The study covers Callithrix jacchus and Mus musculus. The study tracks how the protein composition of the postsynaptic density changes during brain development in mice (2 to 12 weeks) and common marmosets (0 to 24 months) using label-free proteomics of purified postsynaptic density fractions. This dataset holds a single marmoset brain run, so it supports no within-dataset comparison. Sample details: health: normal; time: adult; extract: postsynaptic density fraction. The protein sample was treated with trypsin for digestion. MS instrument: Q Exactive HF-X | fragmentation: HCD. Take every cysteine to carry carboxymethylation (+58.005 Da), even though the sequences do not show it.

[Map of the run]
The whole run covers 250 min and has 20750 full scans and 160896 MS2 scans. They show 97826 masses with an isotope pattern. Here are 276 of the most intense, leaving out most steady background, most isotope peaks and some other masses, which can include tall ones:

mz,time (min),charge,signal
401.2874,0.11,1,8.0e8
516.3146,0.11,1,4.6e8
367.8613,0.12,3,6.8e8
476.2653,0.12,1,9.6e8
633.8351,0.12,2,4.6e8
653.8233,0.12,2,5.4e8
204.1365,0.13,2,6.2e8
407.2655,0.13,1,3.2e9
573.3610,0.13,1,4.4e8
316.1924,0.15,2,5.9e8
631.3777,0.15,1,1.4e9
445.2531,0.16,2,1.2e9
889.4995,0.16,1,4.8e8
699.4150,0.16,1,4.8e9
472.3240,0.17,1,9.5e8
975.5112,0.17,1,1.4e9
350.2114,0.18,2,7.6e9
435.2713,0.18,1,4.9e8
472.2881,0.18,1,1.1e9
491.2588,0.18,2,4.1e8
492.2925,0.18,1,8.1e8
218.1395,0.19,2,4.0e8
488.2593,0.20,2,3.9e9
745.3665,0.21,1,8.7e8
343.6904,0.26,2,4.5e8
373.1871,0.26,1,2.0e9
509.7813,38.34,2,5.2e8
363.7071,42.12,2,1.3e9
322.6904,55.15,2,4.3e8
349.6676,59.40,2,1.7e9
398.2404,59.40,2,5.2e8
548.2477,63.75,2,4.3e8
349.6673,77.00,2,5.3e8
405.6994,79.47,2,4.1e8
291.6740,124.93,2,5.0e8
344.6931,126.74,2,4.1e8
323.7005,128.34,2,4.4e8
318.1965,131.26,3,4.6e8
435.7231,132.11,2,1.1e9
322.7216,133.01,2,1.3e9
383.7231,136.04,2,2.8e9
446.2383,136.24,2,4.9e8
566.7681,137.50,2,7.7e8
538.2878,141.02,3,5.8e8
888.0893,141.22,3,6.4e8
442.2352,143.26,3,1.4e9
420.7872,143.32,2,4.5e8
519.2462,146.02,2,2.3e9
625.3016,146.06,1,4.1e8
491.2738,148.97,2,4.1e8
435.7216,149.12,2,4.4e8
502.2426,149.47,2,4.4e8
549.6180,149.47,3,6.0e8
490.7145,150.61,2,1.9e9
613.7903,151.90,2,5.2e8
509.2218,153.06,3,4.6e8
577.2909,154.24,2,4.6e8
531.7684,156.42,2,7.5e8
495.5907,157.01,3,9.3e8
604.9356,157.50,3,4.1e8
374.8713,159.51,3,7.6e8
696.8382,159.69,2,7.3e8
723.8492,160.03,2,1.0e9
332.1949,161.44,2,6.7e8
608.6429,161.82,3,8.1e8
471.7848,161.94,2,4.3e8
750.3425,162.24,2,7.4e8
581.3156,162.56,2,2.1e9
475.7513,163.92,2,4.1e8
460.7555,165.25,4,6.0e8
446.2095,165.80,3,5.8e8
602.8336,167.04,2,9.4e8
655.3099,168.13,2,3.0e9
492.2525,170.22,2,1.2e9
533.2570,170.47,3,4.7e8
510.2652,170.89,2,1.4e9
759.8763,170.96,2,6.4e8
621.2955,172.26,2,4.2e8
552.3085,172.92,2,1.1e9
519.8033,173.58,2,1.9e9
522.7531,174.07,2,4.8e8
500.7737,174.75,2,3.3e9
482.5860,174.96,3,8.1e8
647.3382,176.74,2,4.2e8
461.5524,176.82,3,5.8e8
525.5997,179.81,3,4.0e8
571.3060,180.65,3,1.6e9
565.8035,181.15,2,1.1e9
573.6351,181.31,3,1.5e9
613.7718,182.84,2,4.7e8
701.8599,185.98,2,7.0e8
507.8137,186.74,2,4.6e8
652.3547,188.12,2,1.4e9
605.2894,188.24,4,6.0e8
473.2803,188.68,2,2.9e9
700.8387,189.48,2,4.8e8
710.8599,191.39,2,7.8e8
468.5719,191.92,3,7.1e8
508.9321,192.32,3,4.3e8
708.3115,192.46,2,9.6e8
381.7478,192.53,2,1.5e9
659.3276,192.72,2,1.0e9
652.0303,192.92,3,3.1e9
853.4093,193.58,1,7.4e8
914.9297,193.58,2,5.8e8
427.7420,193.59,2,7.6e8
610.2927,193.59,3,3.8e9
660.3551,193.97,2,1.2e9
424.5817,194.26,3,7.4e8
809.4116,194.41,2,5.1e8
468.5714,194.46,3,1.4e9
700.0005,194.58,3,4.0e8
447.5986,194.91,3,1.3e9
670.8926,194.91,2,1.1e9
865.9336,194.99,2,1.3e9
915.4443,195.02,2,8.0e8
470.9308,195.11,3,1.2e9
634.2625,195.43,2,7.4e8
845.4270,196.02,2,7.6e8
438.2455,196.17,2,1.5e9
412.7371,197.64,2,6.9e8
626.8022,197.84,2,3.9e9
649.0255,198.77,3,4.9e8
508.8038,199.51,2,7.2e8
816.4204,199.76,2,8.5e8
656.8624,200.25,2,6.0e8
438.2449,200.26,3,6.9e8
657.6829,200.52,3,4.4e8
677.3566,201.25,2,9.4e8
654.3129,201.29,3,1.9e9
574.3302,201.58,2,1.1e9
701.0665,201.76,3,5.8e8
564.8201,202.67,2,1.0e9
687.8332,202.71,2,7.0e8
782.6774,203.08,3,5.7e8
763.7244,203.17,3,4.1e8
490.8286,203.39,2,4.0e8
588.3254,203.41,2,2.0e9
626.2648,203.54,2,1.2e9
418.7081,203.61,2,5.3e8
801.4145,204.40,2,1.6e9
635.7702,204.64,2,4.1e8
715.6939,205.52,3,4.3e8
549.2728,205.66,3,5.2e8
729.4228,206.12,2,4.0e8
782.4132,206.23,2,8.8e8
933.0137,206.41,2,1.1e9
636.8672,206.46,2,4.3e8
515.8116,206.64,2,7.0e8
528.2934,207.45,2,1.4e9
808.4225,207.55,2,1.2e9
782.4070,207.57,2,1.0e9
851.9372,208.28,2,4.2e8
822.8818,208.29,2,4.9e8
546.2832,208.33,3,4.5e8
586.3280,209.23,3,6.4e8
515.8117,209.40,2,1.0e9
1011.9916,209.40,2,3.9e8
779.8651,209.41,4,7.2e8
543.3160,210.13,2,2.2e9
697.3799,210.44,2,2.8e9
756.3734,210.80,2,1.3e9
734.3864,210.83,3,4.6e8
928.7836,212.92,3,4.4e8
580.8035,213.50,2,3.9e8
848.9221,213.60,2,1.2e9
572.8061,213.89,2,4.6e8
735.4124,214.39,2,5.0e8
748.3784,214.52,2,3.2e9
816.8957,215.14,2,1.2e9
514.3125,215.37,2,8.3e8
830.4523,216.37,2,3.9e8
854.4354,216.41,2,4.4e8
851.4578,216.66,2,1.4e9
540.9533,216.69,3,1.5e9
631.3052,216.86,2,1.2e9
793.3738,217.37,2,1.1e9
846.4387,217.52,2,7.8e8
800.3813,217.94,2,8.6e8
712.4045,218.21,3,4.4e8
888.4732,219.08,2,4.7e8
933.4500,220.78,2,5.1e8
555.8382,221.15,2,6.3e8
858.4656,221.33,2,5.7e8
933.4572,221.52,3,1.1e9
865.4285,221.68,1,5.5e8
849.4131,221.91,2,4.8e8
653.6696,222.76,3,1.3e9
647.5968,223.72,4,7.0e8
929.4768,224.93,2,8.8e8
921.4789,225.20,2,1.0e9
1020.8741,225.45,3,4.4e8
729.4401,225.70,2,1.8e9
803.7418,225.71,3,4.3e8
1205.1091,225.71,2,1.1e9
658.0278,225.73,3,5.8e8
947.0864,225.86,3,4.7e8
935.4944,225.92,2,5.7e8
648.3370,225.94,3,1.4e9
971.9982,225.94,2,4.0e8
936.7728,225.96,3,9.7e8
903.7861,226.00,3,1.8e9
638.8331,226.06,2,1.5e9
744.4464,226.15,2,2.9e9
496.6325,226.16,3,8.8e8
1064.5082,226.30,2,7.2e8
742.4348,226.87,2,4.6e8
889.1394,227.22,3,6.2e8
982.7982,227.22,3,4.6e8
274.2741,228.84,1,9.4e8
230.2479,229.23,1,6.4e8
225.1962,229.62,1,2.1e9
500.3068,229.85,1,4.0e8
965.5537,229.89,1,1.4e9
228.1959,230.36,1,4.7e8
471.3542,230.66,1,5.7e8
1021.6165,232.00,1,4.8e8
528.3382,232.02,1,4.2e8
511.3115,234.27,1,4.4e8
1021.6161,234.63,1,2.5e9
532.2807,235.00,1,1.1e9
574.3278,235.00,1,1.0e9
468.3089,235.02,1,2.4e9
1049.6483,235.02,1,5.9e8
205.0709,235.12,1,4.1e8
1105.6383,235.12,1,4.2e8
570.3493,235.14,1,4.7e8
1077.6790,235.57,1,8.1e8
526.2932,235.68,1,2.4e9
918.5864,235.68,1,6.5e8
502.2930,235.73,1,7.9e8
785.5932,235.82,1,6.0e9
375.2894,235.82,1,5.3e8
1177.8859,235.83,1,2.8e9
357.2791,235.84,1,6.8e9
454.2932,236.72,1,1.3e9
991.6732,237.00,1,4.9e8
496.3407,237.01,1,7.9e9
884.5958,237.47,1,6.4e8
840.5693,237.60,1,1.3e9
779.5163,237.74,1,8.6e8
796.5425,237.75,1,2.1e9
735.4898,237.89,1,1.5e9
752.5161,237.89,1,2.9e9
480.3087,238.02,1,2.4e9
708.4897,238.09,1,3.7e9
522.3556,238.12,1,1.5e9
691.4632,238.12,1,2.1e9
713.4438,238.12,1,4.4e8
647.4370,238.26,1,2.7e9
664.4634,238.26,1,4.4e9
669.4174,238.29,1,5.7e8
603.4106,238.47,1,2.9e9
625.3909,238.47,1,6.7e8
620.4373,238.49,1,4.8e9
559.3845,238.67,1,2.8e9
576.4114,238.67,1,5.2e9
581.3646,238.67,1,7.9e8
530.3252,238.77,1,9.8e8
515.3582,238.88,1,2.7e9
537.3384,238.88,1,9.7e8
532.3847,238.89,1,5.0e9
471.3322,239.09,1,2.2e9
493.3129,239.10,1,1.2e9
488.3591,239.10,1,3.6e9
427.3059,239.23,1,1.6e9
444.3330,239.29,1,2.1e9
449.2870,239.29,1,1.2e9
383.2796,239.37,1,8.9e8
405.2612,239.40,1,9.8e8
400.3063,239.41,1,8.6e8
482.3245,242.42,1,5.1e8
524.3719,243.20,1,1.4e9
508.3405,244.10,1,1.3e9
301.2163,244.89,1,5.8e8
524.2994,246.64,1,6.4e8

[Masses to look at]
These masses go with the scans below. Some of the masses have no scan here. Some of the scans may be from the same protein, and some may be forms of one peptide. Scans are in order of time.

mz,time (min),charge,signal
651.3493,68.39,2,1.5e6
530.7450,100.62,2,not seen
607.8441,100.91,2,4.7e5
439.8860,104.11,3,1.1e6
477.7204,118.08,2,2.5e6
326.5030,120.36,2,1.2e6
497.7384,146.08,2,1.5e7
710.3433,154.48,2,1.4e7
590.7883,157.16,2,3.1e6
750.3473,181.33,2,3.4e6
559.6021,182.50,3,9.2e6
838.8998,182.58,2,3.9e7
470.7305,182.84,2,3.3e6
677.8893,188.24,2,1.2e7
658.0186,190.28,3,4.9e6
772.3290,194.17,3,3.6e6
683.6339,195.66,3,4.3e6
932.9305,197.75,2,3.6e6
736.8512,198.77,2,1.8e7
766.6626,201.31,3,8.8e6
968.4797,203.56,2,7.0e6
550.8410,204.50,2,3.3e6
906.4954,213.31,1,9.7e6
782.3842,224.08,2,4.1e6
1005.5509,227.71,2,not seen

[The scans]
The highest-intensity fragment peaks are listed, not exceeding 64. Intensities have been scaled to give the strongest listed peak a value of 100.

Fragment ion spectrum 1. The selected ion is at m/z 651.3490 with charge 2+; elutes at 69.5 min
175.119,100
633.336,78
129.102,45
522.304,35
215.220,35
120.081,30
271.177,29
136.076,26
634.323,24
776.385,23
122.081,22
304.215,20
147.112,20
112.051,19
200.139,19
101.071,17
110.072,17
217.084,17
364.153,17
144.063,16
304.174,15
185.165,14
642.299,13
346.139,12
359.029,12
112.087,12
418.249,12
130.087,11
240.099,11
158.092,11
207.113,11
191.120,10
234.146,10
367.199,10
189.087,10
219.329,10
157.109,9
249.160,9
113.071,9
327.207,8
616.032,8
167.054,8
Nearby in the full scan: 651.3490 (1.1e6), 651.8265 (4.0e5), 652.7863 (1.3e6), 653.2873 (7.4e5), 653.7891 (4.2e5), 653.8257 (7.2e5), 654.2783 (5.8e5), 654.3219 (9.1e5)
Proposed peptide: no peptide assigned

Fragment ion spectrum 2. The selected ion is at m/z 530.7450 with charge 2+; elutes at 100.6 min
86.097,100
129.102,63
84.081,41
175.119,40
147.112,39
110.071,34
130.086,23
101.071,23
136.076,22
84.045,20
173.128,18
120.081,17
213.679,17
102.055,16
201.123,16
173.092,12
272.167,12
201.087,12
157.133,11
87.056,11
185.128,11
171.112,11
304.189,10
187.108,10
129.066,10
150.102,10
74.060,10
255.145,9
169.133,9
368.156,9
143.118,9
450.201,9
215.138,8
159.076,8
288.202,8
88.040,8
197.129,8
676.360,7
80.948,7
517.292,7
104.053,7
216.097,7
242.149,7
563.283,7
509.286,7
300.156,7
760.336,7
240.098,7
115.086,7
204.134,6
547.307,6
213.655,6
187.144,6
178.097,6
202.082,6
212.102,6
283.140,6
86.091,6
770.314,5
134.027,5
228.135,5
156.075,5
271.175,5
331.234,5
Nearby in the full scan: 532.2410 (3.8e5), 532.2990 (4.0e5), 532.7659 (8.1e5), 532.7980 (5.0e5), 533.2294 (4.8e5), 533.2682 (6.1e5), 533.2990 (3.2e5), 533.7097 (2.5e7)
Proposed peptide: not identified

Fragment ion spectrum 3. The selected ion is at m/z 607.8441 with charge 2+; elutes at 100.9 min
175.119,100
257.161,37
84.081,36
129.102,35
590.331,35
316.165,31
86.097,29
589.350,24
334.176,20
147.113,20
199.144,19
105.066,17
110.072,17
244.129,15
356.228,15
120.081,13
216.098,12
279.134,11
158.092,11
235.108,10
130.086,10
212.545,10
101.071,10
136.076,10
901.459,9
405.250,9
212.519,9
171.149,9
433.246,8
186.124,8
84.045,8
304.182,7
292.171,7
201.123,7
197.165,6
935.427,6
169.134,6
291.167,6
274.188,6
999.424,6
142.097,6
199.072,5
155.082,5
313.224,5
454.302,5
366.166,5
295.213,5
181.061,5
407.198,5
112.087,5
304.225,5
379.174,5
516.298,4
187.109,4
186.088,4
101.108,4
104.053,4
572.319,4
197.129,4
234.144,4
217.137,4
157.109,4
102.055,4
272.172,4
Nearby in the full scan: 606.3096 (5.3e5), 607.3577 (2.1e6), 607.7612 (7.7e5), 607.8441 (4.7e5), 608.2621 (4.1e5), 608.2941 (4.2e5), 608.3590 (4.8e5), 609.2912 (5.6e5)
Proposed peptide: unidentified

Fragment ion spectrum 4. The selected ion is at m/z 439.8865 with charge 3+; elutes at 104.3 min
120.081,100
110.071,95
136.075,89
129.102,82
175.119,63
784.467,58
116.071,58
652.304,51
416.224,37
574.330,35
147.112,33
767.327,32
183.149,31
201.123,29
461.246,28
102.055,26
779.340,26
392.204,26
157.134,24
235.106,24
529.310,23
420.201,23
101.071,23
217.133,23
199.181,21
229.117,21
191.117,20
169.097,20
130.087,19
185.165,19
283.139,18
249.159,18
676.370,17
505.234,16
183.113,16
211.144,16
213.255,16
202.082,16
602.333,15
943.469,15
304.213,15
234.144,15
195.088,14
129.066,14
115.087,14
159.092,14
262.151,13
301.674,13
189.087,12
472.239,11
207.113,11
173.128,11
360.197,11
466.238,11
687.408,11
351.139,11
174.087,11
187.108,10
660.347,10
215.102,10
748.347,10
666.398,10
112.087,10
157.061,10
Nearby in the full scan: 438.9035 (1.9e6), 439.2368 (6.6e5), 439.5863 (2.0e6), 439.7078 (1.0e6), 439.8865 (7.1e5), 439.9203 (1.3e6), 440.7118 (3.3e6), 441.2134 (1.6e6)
Proposed peptide: KETEGGAATGGPSR
Probability correct: 0.40
Ion assignments: y1 at 175.119, y4 at 416.224, imm E at 102.055, y2 at 262.151, imm R-NH3 at 112.087

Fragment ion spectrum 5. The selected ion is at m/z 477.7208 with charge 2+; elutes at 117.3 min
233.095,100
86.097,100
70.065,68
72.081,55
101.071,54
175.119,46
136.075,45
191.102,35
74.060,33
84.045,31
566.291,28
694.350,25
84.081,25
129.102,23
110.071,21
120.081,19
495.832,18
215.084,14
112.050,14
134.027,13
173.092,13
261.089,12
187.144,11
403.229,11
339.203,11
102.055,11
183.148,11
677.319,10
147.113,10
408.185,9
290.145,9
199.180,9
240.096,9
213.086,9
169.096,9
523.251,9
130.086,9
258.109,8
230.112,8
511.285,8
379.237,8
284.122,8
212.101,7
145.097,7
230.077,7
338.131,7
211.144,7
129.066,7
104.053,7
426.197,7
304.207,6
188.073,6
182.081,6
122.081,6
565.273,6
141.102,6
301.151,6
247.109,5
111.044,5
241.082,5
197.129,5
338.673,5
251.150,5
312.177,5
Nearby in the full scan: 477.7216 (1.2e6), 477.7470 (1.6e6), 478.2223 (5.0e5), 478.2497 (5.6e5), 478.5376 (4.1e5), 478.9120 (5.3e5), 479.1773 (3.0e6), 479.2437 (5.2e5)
Proposed peptide: CVQYLDR
Probability correct: 0.99
Ion assignments: a2 at 233.095, imm L/I at 86.097, imm V at 72.081, imm Q at 101.071, y1 at 175.119, imm Y at 136.075, imm Q-NH3 at 84.045, y4 at 566.291, y5 at 694.350, a1 at 134.027, b2 at 261.089, y3 at 403.229, y5-NH3 at 677.319, y2 at 290.145, y5-H2O++ at 338.673

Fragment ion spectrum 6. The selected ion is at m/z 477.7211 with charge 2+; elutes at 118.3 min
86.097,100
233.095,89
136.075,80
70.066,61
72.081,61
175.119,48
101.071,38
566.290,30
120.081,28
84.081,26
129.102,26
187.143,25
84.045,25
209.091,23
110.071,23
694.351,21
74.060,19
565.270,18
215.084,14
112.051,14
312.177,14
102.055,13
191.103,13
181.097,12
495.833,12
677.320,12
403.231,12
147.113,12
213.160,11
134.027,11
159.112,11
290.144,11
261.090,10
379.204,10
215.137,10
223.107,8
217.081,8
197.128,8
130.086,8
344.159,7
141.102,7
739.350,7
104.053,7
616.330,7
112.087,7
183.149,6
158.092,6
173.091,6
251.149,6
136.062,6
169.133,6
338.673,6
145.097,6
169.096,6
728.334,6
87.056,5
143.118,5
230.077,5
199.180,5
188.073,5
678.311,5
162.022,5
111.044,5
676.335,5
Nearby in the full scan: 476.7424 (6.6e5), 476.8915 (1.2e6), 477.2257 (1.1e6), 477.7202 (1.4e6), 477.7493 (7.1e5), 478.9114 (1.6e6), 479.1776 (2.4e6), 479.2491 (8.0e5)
The same precursor as scan 5. The peaks in common include that scan's b2, y1, y2, y3, y4 and y5.
Proposed peptide: CVQYLDR
Probability correct: 0.99
Ion assignments: imm L/I at 86.097, a2 at 233.095, imm Y at 136.075, imm V at 72.081, y1 at 175.119, imm Q at 101.071, y4 at 566.290, imm Q-NH3 at 84.045, y5 at 694.351, y5-NH3 at 677.320, y3 at 403.231, a1 at 134.027, y2 at 290.144, b2 at 261.090, imm R-NH3 at 112.087, y1-NH3 at 158.092, y5-H2O++ at 338.673, y5-H2O at 676.335

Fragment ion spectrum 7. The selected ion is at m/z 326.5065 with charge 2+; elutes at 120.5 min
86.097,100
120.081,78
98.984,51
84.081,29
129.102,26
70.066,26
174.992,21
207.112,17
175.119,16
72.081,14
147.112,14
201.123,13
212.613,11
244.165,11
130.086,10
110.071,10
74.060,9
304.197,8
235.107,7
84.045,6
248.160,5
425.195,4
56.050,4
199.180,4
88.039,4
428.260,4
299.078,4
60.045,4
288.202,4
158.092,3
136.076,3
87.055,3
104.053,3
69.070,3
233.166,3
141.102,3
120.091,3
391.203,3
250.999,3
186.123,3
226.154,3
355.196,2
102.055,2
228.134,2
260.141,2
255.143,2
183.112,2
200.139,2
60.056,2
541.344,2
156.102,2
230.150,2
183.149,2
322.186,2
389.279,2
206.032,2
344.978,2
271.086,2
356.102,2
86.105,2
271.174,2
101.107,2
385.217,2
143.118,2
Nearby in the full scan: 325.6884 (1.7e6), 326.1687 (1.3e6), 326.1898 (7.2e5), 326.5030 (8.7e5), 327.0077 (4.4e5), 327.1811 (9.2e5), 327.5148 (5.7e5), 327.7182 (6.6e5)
Proposed peptide: none found

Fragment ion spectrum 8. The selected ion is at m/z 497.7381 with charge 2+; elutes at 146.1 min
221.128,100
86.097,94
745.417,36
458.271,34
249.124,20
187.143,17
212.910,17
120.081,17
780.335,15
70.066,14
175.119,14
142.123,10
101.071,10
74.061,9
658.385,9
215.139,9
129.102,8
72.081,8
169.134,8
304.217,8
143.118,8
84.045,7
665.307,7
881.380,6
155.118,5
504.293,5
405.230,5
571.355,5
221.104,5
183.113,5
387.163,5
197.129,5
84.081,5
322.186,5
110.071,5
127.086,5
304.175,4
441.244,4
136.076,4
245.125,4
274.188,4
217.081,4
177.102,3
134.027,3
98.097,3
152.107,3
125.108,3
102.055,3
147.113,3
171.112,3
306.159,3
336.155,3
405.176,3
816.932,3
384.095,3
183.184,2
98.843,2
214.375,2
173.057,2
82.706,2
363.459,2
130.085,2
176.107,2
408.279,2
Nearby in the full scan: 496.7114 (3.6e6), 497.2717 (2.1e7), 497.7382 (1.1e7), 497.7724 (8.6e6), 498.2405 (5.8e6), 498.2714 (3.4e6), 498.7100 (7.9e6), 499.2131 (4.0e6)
Proposed peptide: LTDCVVMR
Probability correct: 0.99
Ion assignments: imm L/I at 86.097, a2 at 187.143, y6 at 780.335, y1 at 175.119, imm T at 74.061, b2 at 215.139, imm V at 72.081, y5 at 665.307, y7 at 881.380, y4 at 504.293, y3 at 405.230, b2-H2O at 197.129, y2 at 306.159

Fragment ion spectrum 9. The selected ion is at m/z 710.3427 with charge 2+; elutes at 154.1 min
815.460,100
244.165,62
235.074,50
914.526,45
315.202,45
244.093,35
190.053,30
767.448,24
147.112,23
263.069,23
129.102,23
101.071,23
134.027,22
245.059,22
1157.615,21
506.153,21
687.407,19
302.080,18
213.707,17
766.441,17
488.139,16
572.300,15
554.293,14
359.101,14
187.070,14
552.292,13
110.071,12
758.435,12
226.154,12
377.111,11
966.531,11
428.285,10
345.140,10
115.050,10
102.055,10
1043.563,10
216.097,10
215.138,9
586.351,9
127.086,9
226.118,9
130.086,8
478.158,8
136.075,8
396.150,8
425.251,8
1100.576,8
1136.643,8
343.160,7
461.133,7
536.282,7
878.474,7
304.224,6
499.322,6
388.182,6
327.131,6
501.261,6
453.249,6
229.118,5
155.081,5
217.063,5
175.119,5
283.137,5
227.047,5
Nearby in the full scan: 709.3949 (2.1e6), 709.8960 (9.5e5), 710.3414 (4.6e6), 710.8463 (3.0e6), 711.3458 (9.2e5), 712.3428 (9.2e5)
Proposed peptide: CTGGEVGATSALAPK
Probability correct: 0.99
Ion assignments: y9 at 815.460, y2 at 244.165, a2 at 235.074, y10 at 914.526, y3 at 315.202, internal GGE at 244.093, y1 at 147.112, b2 at 263.069, y1-H2O at 129.102, a1 at 134.027, b2-H2O at 245.059, y13 at 1157.615, b5 at 506.153, y7 at 687.407, b3-H2O at 302.080, b5-H2O at 488.139, b4-H2O at 359.101, internal GE at 187.070, y8 at 758.435, y2-H2O at 226.154, b4 at 377.111, y4 at 428.285, internal TGGE at 345.140, internal GG at 115.050, imm E at 102.055, y11 at 1043.563, internal TGG at 216.097, y6 at 586.351, y1-NH3 at 130.086, a5 at 478.158, internal GGEV at 343.160, y5 at 499.322, internal EV at 229.118

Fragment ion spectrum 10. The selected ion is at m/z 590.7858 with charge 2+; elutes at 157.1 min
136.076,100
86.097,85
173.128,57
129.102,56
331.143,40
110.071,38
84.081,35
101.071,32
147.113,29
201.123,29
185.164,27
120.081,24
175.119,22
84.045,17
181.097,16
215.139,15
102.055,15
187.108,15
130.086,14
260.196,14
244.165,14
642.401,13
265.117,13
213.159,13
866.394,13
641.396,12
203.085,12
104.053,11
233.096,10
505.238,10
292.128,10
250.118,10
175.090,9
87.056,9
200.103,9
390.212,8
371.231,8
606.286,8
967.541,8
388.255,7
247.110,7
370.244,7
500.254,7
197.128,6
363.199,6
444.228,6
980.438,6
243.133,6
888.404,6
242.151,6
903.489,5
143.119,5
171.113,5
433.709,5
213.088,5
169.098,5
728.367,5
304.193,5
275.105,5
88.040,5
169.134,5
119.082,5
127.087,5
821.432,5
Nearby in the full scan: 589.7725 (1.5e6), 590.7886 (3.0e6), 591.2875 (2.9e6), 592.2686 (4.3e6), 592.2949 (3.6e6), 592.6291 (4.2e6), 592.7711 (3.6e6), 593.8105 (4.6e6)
Proposed peptide: TVNPYTN(deam)GWK
Probability correct: 0.85
Ion assignments: imm Y at 136.076, a2 at 173.128, y1-H2O at 129.102, imm K-NH3 at 84.081, y1 at 147.113, b2 at 201.123, y1-NH3 at 130.086, y7 at 866.394, y4 at 505.238, imm N at 87.056, y3 at 390.212, y5 at 606.286, y8 at 980.438, y7++ at 433.709

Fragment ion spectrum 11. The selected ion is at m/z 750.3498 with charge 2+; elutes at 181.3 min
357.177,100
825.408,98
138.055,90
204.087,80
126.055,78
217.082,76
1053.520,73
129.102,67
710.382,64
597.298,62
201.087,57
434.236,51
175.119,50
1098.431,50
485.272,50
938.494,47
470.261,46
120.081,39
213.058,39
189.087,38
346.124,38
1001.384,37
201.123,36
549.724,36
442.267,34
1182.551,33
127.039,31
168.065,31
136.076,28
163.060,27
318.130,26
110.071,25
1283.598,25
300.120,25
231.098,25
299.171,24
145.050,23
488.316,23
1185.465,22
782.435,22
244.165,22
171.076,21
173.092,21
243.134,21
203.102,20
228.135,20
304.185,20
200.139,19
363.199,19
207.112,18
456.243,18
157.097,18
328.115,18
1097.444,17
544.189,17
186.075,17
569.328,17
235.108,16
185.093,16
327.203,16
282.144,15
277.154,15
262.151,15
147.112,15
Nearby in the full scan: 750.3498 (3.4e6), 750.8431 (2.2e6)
Proposed peptide: TDTEDLDLYATSR
Probability correct: 0.99
Ion assignments: y7 at 825.408, b2 at 217.082, y9 at 1053.520, y6 at 710.382, y5 at 597.298, y4 at 434.236, y1 at 175.119, y8 at 938.494, a2 at 189.087, internal DTE at 346.124, imm Y at 136.076, b3 at 318.130, b3-H2O at 300.120, y3 at 363.199, internal DTE-H2O at 328.115, b5-H2O at 544.189, y2 at 262.151

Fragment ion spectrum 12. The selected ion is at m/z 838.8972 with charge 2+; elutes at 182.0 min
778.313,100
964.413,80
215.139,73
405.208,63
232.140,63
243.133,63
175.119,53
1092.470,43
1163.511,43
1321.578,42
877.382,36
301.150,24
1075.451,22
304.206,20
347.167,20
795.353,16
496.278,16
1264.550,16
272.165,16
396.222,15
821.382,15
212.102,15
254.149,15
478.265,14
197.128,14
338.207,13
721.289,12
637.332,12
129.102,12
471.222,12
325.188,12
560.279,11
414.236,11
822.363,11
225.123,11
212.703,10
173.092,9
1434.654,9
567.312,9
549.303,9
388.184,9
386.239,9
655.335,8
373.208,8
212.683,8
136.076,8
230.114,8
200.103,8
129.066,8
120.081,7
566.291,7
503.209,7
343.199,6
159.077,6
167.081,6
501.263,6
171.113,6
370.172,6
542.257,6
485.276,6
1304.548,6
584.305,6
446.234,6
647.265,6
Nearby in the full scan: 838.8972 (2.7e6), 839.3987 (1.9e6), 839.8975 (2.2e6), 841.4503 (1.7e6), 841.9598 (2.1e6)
Proposed peptide: EILGTAQSVGCNVDGR
Probability correct: 0.99
Ion assignments: y7 at 778.313, y9 at 964.413, a2 at 215.139, y2 at 232.140, b2 at 243.133, y1 at 175.119, y10 at 1092.470, y11 at 1163.511, y13 at 1321.578, y8 at 877.382, internal TAQ at 301.150, y10-NH3 at 1075.451, y3 at 347.167, b5-H2O at 496.278, y12 at 1264.550, internal GTA-H2O at 212.102, b3-H2O at 338.207, y6 at 721.289, y5 at 560.279, b2-H2O at 225.123, internal TA at 173.092, y14 at 1434.654, b6-H2O at 567.312, internal TAQS at 388.184, internal GTA at 230.114, internal AQ at 200.103, internal LGTA at 343.199, internal GT at 159.077, internal LG at 171.113, y13-NH3 at 1304.548, y4 at 446.234

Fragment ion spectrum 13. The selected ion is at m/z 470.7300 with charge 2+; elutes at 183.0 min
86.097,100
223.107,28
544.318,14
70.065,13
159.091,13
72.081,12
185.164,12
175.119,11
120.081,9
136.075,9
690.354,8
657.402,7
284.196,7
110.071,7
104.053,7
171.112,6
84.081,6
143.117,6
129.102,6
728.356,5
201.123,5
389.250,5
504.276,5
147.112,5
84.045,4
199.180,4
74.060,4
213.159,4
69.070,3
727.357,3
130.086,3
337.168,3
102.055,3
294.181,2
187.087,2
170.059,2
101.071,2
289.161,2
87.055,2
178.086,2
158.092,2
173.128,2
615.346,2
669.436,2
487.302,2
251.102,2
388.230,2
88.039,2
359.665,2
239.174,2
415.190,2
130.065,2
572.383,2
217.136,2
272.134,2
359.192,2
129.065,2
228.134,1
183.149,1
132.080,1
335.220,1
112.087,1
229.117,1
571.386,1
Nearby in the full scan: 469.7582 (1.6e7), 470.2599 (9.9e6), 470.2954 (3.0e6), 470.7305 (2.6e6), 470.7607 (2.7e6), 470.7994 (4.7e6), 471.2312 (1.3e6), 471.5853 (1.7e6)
Proposed peptide: SYWDTLR
Probability correct: 0.95
Ion assignments: imm L/I at 86.097, a2 at 223.107, imm W at 159.091, y1 at 175.119, imm Y at 136.075, y5 at 690.354, y3 at 389.250, y4 at 504.276, imm T at 74.060, y5-NH3++ at 337.168, y1-NH3 at 158.092, b2 at 251.102, imm D at 88.039, imm R-NH3 at 112.087

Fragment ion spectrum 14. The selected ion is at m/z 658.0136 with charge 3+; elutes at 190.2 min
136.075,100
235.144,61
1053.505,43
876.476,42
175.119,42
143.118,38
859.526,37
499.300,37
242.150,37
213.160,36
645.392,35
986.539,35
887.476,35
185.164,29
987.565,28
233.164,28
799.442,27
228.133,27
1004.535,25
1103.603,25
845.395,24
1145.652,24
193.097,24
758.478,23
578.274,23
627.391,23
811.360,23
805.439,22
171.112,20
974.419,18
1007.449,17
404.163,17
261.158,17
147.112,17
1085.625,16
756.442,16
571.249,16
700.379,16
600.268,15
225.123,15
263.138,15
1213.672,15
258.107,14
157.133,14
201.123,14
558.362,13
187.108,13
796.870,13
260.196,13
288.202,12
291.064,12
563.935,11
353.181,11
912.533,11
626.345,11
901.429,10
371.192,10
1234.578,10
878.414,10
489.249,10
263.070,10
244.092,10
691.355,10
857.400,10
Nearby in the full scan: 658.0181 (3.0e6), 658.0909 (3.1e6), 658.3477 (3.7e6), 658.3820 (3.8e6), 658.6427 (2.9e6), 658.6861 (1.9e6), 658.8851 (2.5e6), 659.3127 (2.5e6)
Proposed peptide: LQEQLM(ox)GAVVMEKPNIR
Probability correct: 0.90
Ion assignments: y1 at 175.119, y4 at 499.300, b2 at 242.150, y8 at 986.539, y7 at 887.476, internal GAV at 228.133, y5 at 627.391, y9 at 1085.625, y6 at 756.442, b2-NH3 at 225.123, y11 at 1213.672, y2 at 288.202, b3-H2O at 353.181, b3 at 371.192

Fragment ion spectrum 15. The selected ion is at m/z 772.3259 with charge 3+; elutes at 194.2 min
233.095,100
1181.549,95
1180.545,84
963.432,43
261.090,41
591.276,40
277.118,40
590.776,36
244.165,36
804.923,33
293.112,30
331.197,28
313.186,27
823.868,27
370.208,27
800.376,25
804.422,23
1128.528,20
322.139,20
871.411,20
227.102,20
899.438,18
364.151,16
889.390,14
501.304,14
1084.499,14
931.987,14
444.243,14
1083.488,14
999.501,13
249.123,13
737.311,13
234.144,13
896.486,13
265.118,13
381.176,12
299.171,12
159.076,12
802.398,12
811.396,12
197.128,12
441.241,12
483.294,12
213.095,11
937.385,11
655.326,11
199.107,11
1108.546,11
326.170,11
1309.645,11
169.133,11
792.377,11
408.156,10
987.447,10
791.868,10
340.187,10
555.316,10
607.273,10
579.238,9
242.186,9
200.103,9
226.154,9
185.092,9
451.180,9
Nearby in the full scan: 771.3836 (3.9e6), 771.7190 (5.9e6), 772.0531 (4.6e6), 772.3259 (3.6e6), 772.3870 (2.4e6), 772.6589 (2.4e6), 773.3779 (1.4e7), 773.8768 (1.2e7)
Proposed peptide: CVFEMPNENDKLNDM(ox)EPSK picked at isotope +1
Probability correct: 0.85
Ion assignments: a2 at 233.095, b2 at 261.090, y3 at 331.197, y3-H2O at 313.186, y14++ at 823.868, y15++ at 889.390, y2 at 234.144, b3 at 408.156, y14-CH4SO++ at 791.868, y5 at 607.273

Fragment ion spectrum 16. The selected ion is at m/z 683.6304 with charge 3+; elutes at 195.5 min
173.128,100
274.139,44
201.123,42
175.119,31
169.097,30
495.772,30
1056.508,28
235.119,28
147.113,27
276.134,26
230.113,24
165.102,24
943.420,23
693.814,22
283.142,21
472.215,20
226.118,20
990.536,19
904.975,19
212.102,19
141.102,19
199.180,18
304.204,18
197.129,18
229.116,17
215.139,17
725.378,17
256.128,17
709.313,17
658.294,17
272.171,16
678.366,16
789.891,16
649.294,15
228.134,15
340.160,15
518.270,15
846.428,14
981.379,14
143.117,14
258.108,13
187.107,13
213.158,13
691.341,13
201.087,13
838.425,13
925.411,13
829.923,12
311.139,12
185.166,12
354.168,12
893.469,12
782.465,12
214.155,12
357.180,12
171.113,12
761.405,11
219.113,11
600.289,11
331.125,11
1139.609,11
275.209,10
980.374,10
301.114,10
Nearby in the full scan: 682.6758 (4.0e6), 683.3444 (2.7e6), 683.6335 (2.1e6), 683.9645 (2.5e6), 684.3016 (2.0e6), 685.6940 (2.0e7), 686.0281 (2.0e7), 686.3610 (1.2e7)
Proposed peptide: HPHDIIDDIN(deam)SGAVECPAS
Probability correct: 0.80
Ion assignments: y3 at 274.139, b9 at 1056.508, b2 at 235.119, b8 at 943.420, b13++ at 693.814, b8++ at 472.215, y3-H2O at 256.128, b12++ at 658.294, b12-H2O++ at 649.294, internal GAV at 228.134, internal PHDIID at 691.341, b8-H2O at 925.411, b3-H2O at 354.168, b5 at 600.289, internal N(deam)SGA at 331.125

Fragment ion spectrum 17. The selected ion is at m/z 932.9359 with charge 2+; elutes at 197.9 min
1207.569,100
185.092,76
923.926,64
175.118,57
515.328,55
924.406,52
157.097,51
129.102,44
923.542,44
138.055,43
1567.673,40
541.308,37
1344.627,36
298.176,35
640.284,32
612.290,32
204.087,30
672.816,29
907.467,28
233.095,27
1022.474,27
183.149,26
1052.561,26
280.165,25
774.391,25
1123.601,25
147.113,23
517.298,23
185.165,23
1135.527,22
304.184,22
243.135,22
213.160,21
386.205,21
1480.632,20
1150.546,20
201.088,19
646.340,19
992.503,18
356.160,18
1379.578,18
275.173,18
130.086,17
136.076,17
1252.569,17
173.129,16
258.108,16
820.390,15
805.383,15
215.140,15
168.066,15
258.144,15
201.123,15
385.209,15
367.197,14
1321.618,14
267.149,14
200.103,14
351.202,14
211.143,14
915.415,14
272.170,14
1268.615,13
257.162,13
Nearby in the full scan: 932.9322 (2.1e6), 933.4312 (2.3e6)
Proposed peptide: SPISTDECSIQELEQK
Probability correct: 0.90
Ion assignments: b2 at 185.092, prec-H2O++ at 923.926, prec-NH3++ at 924.406, a2 at 157.097, y1-H2O at 129.102, y13 at 1567.673, b3 at 298.176, b3-H2O at 280.165, y6 at 774.391, y1 at 147.113, y4 at 517.298, y9 at 1135.527, y3-H2O at 386.205, y12 at 1480.632, y5 at 646.340, y11 at 1379.578, y2 at 275.173, y1-NH3 at 130.086, y2-NH3 at 258.144, b4 at 385.209, b4-H2O at 367.197, y2-H2O at 257.162

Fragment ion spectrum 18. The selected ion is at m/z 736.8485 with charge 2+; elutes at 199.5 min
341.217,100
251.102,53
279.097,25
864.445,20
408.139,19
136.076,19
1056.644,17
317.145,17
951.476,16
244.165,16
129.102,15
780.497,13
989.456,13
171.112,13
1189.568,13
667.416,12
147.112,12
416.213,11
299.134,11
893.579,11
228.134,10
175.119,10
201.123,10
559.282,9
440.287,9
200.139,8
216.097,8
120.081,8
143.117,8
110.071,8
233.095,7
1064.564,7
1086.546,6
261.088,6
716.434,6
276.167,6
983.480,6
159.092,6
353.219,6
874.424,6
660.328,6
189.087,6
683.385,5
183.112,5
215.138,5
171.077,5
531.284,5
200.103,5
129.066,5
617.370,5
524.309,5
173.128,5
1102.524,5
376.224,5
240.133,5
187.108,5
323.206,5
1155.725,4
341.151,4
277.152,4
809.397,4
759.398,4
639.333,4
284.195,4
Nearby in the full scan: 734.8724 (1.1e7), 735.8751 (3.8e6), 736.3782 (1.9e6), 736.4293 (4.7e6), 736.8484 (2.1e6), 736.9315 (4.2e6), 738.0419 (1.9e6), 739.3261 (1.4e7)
Proposed peptide: DYELSPQDYTLK picked at isotope +1
Probability correct: 0.99
Ion assignments: a2 at 251.102, b2 at 279.097, y7 at 864.445, b3 at 408.139, imm Y at 136.076, y8 at 951.476, y1-H2O at 129.102, y1 at 147.112, y9 at 1064.564, b2-H2O at 261.088, y4 at 524.309, y5 at 639.333

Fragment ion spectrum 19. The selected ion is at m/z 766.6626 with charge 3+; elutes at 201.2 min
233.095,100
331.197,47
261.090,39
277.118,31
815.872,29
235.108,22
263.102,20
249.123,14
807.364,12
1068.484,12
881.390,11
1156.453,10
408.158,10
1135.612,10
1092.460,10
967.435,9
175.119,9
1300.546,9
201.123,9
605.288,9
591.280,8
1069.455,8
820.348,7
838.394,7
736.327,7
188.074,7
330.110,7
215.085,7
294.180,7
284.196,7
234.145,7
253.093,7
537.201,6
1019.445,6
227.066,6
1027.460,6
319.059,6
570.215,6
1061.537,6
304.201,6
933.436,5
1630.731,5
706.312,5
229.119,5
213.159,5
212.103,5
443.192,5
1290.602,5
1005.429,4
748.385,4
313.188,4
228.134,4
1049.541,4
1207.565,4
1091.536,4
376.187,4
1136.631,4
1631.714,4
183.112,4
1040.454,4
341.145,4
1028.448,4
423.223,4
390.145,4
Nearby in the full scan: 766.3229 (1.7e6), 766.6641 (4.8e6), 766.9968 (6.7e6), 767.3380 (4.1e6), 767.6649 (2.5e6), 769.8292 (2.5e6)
Proposed peptide: CVFEMPNENDKLNDMEPSK
Probability correct: 0.99
Ion assignments: a2 at 233.095, y3 at 331.197, b2 at 261.090, internal FE at 277.118, y14++ at 815.872, internal FE-CO at 249.123, y14-NH3++ at 807.364, y15++ at 881.390, b3 at 408.158, y5 at 591.280, y7 at 820.348, y2 at 234.145, b4 at 537.201, y17++ at 1019.445, internal PNEND at 570.215, y9 at 1061.537, y8 at 933.436, y14 at 1630.731, y6 at 706.312, internal PN at 212.103, y11 at 1290.602, y3-H2O at 313.188, internal LN at 228.134, internal VFE at 376.187, internal PNE at 341.145, b3-H2O at 390.145

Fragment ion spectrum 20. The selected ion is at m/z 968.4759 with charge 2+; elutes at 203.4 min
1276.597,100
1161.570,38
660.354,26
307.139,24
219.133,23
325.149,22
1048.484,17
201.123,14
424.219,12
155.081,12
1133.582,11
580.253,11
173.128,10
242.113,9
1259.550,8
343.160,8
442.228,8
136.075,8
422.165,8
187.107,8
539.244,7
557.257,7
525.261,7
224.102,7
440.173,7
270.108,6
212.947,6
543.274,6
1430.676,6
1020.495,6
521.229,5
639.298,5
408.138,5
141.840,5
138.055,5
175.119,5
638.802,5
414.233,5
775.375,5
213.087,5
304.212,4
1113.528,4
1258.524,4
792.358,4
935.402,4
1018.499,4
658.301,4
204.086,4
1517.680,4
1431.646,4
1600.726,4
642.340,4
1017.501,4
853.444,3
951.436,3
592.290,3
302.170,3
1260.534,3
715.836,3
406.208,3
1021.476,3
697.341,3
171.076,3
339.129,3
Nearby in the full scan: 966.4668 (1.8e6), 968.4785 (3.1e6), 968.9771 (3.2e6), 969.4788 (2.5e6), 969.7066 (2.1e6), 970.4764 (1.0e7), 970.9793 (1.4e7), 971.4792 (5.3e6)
Proposed peptide: YCVRPNSGIIDPGSTVTV
Probability correct: 0.90
Ion assignments: b11 at 1276.597, b10 at 1161.570, y7 at 660.354, y2 at 219.133, b9 at 1048.484, y2-H2O at 201.123, internal PG at 155.081, b4 at 580.253, internal PGS at 242.113, internal PGST at 343.160, internal PGSTV at 442.228, imm Y at 136.075, internal PGS-H2O at 224.102, internal DPG at 270.108, internal PGSTVT at 543.274, b13 at 1430.676, a9 at 1020.495, b11++ iso1 at 639.298, b11++ at 638.802, y8 at 775.375, internal DP at 213.087, b8 at 935.402, b15-H2O at 1600.726, y7-H2O at 642.340, internal TVT at 302.170, b13++ at 715.836

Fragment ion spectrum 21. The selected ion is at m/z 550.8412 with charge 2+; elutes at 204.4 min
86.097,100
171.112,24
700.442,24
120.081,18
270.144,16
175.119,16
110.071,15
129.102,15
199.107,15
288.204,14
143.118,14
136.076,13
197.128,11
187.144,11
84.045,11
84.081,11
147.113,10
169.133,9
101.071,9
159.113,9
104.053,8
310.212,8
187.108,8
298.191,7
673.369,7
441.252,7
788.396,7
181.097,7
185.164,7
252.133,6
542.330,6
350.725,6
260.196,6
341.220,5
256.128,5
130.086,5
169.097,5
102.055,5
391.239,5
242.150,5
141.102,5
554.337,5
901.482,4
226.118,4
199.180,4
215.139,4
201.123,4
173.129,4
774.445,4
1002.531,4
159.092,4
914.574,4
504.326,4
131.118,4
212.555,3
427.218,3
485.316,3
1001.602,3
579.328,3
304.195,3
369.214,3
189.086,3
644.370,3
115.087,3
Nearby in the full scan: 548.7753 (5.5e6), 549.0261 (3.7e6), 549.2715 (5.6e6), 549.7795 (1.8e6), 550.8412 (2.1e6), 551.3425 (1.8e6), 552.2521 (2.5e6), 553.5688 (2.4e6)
Proposed peptide: VSTLPVIMLK
Probability correct: 0.99
Ion assignments: imm L/I at 86.097, y6 at 700.442, b3-H2O at 270.144, y1-H2O at 129.102, imm K-NH3 at 84.081, y1 at 147.113, a2 at 159.113, imm M at 104.053, internal LPV at 310.212, b2 at 187.108, internal PVIM at 441.252, prec-NH3++ at 542.330, y6++ at 350.725, y2 at 260.196, y1-NH3 at 130.086, b2-H2O at 169.097, y3 at 391.239, internal PVIML at 554.337, y8 at 914.574, y4 at 504.326, y9 at 1001.602

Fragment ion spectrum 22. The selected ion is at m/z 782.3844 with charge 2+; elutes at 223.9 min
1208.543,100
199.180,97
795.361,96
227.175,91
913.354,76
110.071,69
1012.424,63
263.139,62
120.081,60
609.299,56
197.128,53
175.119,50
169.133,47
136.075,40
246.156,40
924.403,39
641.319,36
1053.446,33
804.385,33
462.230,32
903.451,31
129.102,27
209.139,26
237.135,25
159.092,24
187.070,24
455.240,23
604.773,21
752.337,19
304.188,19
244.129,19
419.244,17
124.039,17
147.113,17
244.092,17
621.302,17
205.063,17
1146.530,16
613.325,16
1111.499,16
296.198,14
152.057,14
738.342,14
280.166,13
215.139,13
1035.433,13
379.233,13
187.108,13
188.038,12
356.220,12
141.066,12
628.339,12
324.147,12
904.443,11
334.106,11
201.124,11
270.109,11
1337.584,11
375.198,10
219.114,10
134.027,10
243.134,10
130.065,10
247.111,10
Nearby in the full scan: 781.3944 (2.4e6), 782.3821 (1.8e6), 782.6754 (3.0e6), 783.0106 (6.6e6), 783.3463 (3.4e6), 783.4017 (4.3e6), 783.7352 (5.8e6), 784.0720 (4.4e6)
Proposed peptide: LLEPVVCMSDMLR
Probability correct: 0.99
Ion assignments: y10 at 1208.543, a2 at 199.180, b2 at 227.175, y7 at 913.354, y8 at 1012.424, y1 at 175.119, y10++ at 604.773, y6 at 752.337, y3 at 419.244, y5 at 621.302, y9 at 1111.499, internal PVV at 296.198, b3 at 356.220, internal MSD at 334.106, y11 at 1337.584
Likely also present: AFVHWYVGEGM(ox)EEGEFSEAR (3+), giving b2 at 219.114, y2 at 246.156, y3 at 375.198, b4 at 455.240, y4 at 462.230, y5 at 609.299, b5 at 641.319, y6 at 738.342, y7 at 795.361, b6 at 804.385, b7 at 903.451, y8 at 924.403, y9 at 1053.446, b10 at 1146.530

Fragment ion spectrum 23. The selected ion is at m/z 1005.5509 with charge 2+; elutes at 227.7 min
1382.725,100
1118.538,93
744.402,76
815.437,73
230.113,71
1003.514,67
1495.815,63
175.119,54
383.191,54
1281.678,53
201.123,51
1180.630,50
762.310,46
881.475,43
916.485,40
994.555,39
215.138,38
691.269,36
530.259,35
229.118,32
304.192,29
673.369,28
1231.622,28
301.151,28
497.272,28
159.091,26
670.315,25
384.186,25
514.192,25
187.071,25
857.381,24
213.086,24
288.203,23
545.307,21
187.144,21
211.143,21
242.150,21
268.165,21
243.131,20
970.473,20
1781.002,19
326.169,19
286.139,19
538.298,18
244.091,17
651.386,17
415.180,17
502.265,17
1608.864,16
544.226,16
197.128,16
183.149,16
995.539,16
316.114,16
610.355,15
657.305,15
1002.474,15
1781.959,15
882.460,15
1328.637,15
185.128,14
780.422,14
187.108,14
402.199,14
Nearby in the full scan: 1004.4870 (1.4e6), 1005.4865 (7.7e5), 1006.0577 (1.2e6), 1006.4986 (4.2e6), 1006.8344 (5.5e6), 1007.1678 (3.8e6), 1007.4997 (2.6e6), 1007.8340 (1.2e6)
Proposed peptide: TQATLLTTWLTELYLSR
Probability correct: 0.99
Ion assignments: y11 at 1382.725, b2 at 230.113, y12 at 1495.815, y1 at 175.119, y10 at 1281.678, y9 at 1180.630, y7 at 881.475, y8 at 994.555, internal WLTE at 530.259, b3 at 301.151, b5-H2O at 497.272, imm W at 159.091, b4-H2O at 384.186, b2-NH3 at 213.086, y15 at 1781.002, y4 at 538.298, y5 at 651.386, internal LTTW at 502.265, b6-H2O at 610.355, y6 at 780.422, b4 at 402.199

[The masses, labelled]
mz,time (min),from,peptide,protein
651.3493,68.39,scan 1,unlabelled,-
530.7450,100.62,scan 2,unlabelled,-
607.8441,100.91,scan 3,unlabelled,-
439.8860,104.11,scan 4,KETEGGAATGGPSR (only a guess),"VPS18, if the peptide is right"
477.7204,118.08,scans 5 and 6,CVQYLDR,VPS4A
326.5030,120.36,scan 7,unlabelled,-
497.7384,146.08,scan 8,LTDCVVMR,Hnrnpa2b1 (or a close relative)
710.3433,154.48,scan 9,CTGGEVGATSALAPK,Rpl12
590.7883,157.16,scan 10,TVNPYTN(deam)GWK,Rbfox1
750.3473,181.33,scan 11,TDTEDLDLYATSR,EFHA2
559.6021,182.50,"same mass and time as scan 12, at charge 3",EILGTAQSVGCNVDGR,Rpl12
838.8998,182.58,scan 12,EILGTAQSVGCNVDGR,Rpl12
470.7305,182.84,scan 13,SYWDTLR,EFHA2
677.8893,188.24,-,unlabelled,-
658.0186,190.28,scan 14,LQEQLM(ox)GAVVMEKPNIR,VPS4A
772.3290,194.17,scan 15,CVFEMPNENDKLNDM(ox)EPSK picked at isotope +1,VAPA
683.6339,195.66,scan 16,HPHDIIDDIN(deam)SGAVECPAS (uncertain),"Rpl12, if the peptide is right"
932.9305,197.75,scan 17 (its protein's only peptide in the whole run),SPISTDECSIQELEQK,LZTS1 (rests on one peptide)
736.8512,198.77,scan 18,DYELSPQDYTLK picked at isotope +1,CTSD
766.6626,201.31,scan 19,CVFEMPNENDKLNDMEPSK,VAPA
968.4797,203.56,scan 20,YCVRPNSGIIDPGSTVTV,VAPA
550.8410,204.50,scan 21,VSTLPVIMLK,CTSD
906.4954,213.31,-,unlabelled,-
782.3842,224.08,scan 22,LLEPVVCMSDMLR,VPS4A
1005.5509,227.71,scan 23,TQATLLTTWLTELYLSR,VPS18

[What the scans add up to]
- Scans 5, 6, 14 and 22: 3 peptides of vesicle-fusing ATPase (VPS4A, A0A5F4WGX6). These scans cover residues 81-87, 130-146 and 418-430 of its 458 residues.
- Scans 9 and 12: 2 peptides of Large ribosomal subunit protein uL11 (Rpl12, P35979, Mus musculus). These scans cover residues 17-31 and 131-146 of its 165 residues. Scan 16 may belong here too.
- Scans 11 and 13: 2 peptides of EF-hand domain-containing family member A2 (EFHA2, U3F6X1). These scans cover residues 133-145 and 309-315 of its 530 residues.
- Scans 15, 19 and 20: 2 peptides of Vesicle-associated membrane protein-associated protein A (VAPA, U3FHI1). These scans cover residues 59-76 and 128-146 of its 249 residues.
- Scans 18 and 21: 2 peptides of Cathepsin D (CTSD, A0A5F4WHH8). These scans cover residues 348-357 and 362-373 of its 647 residues.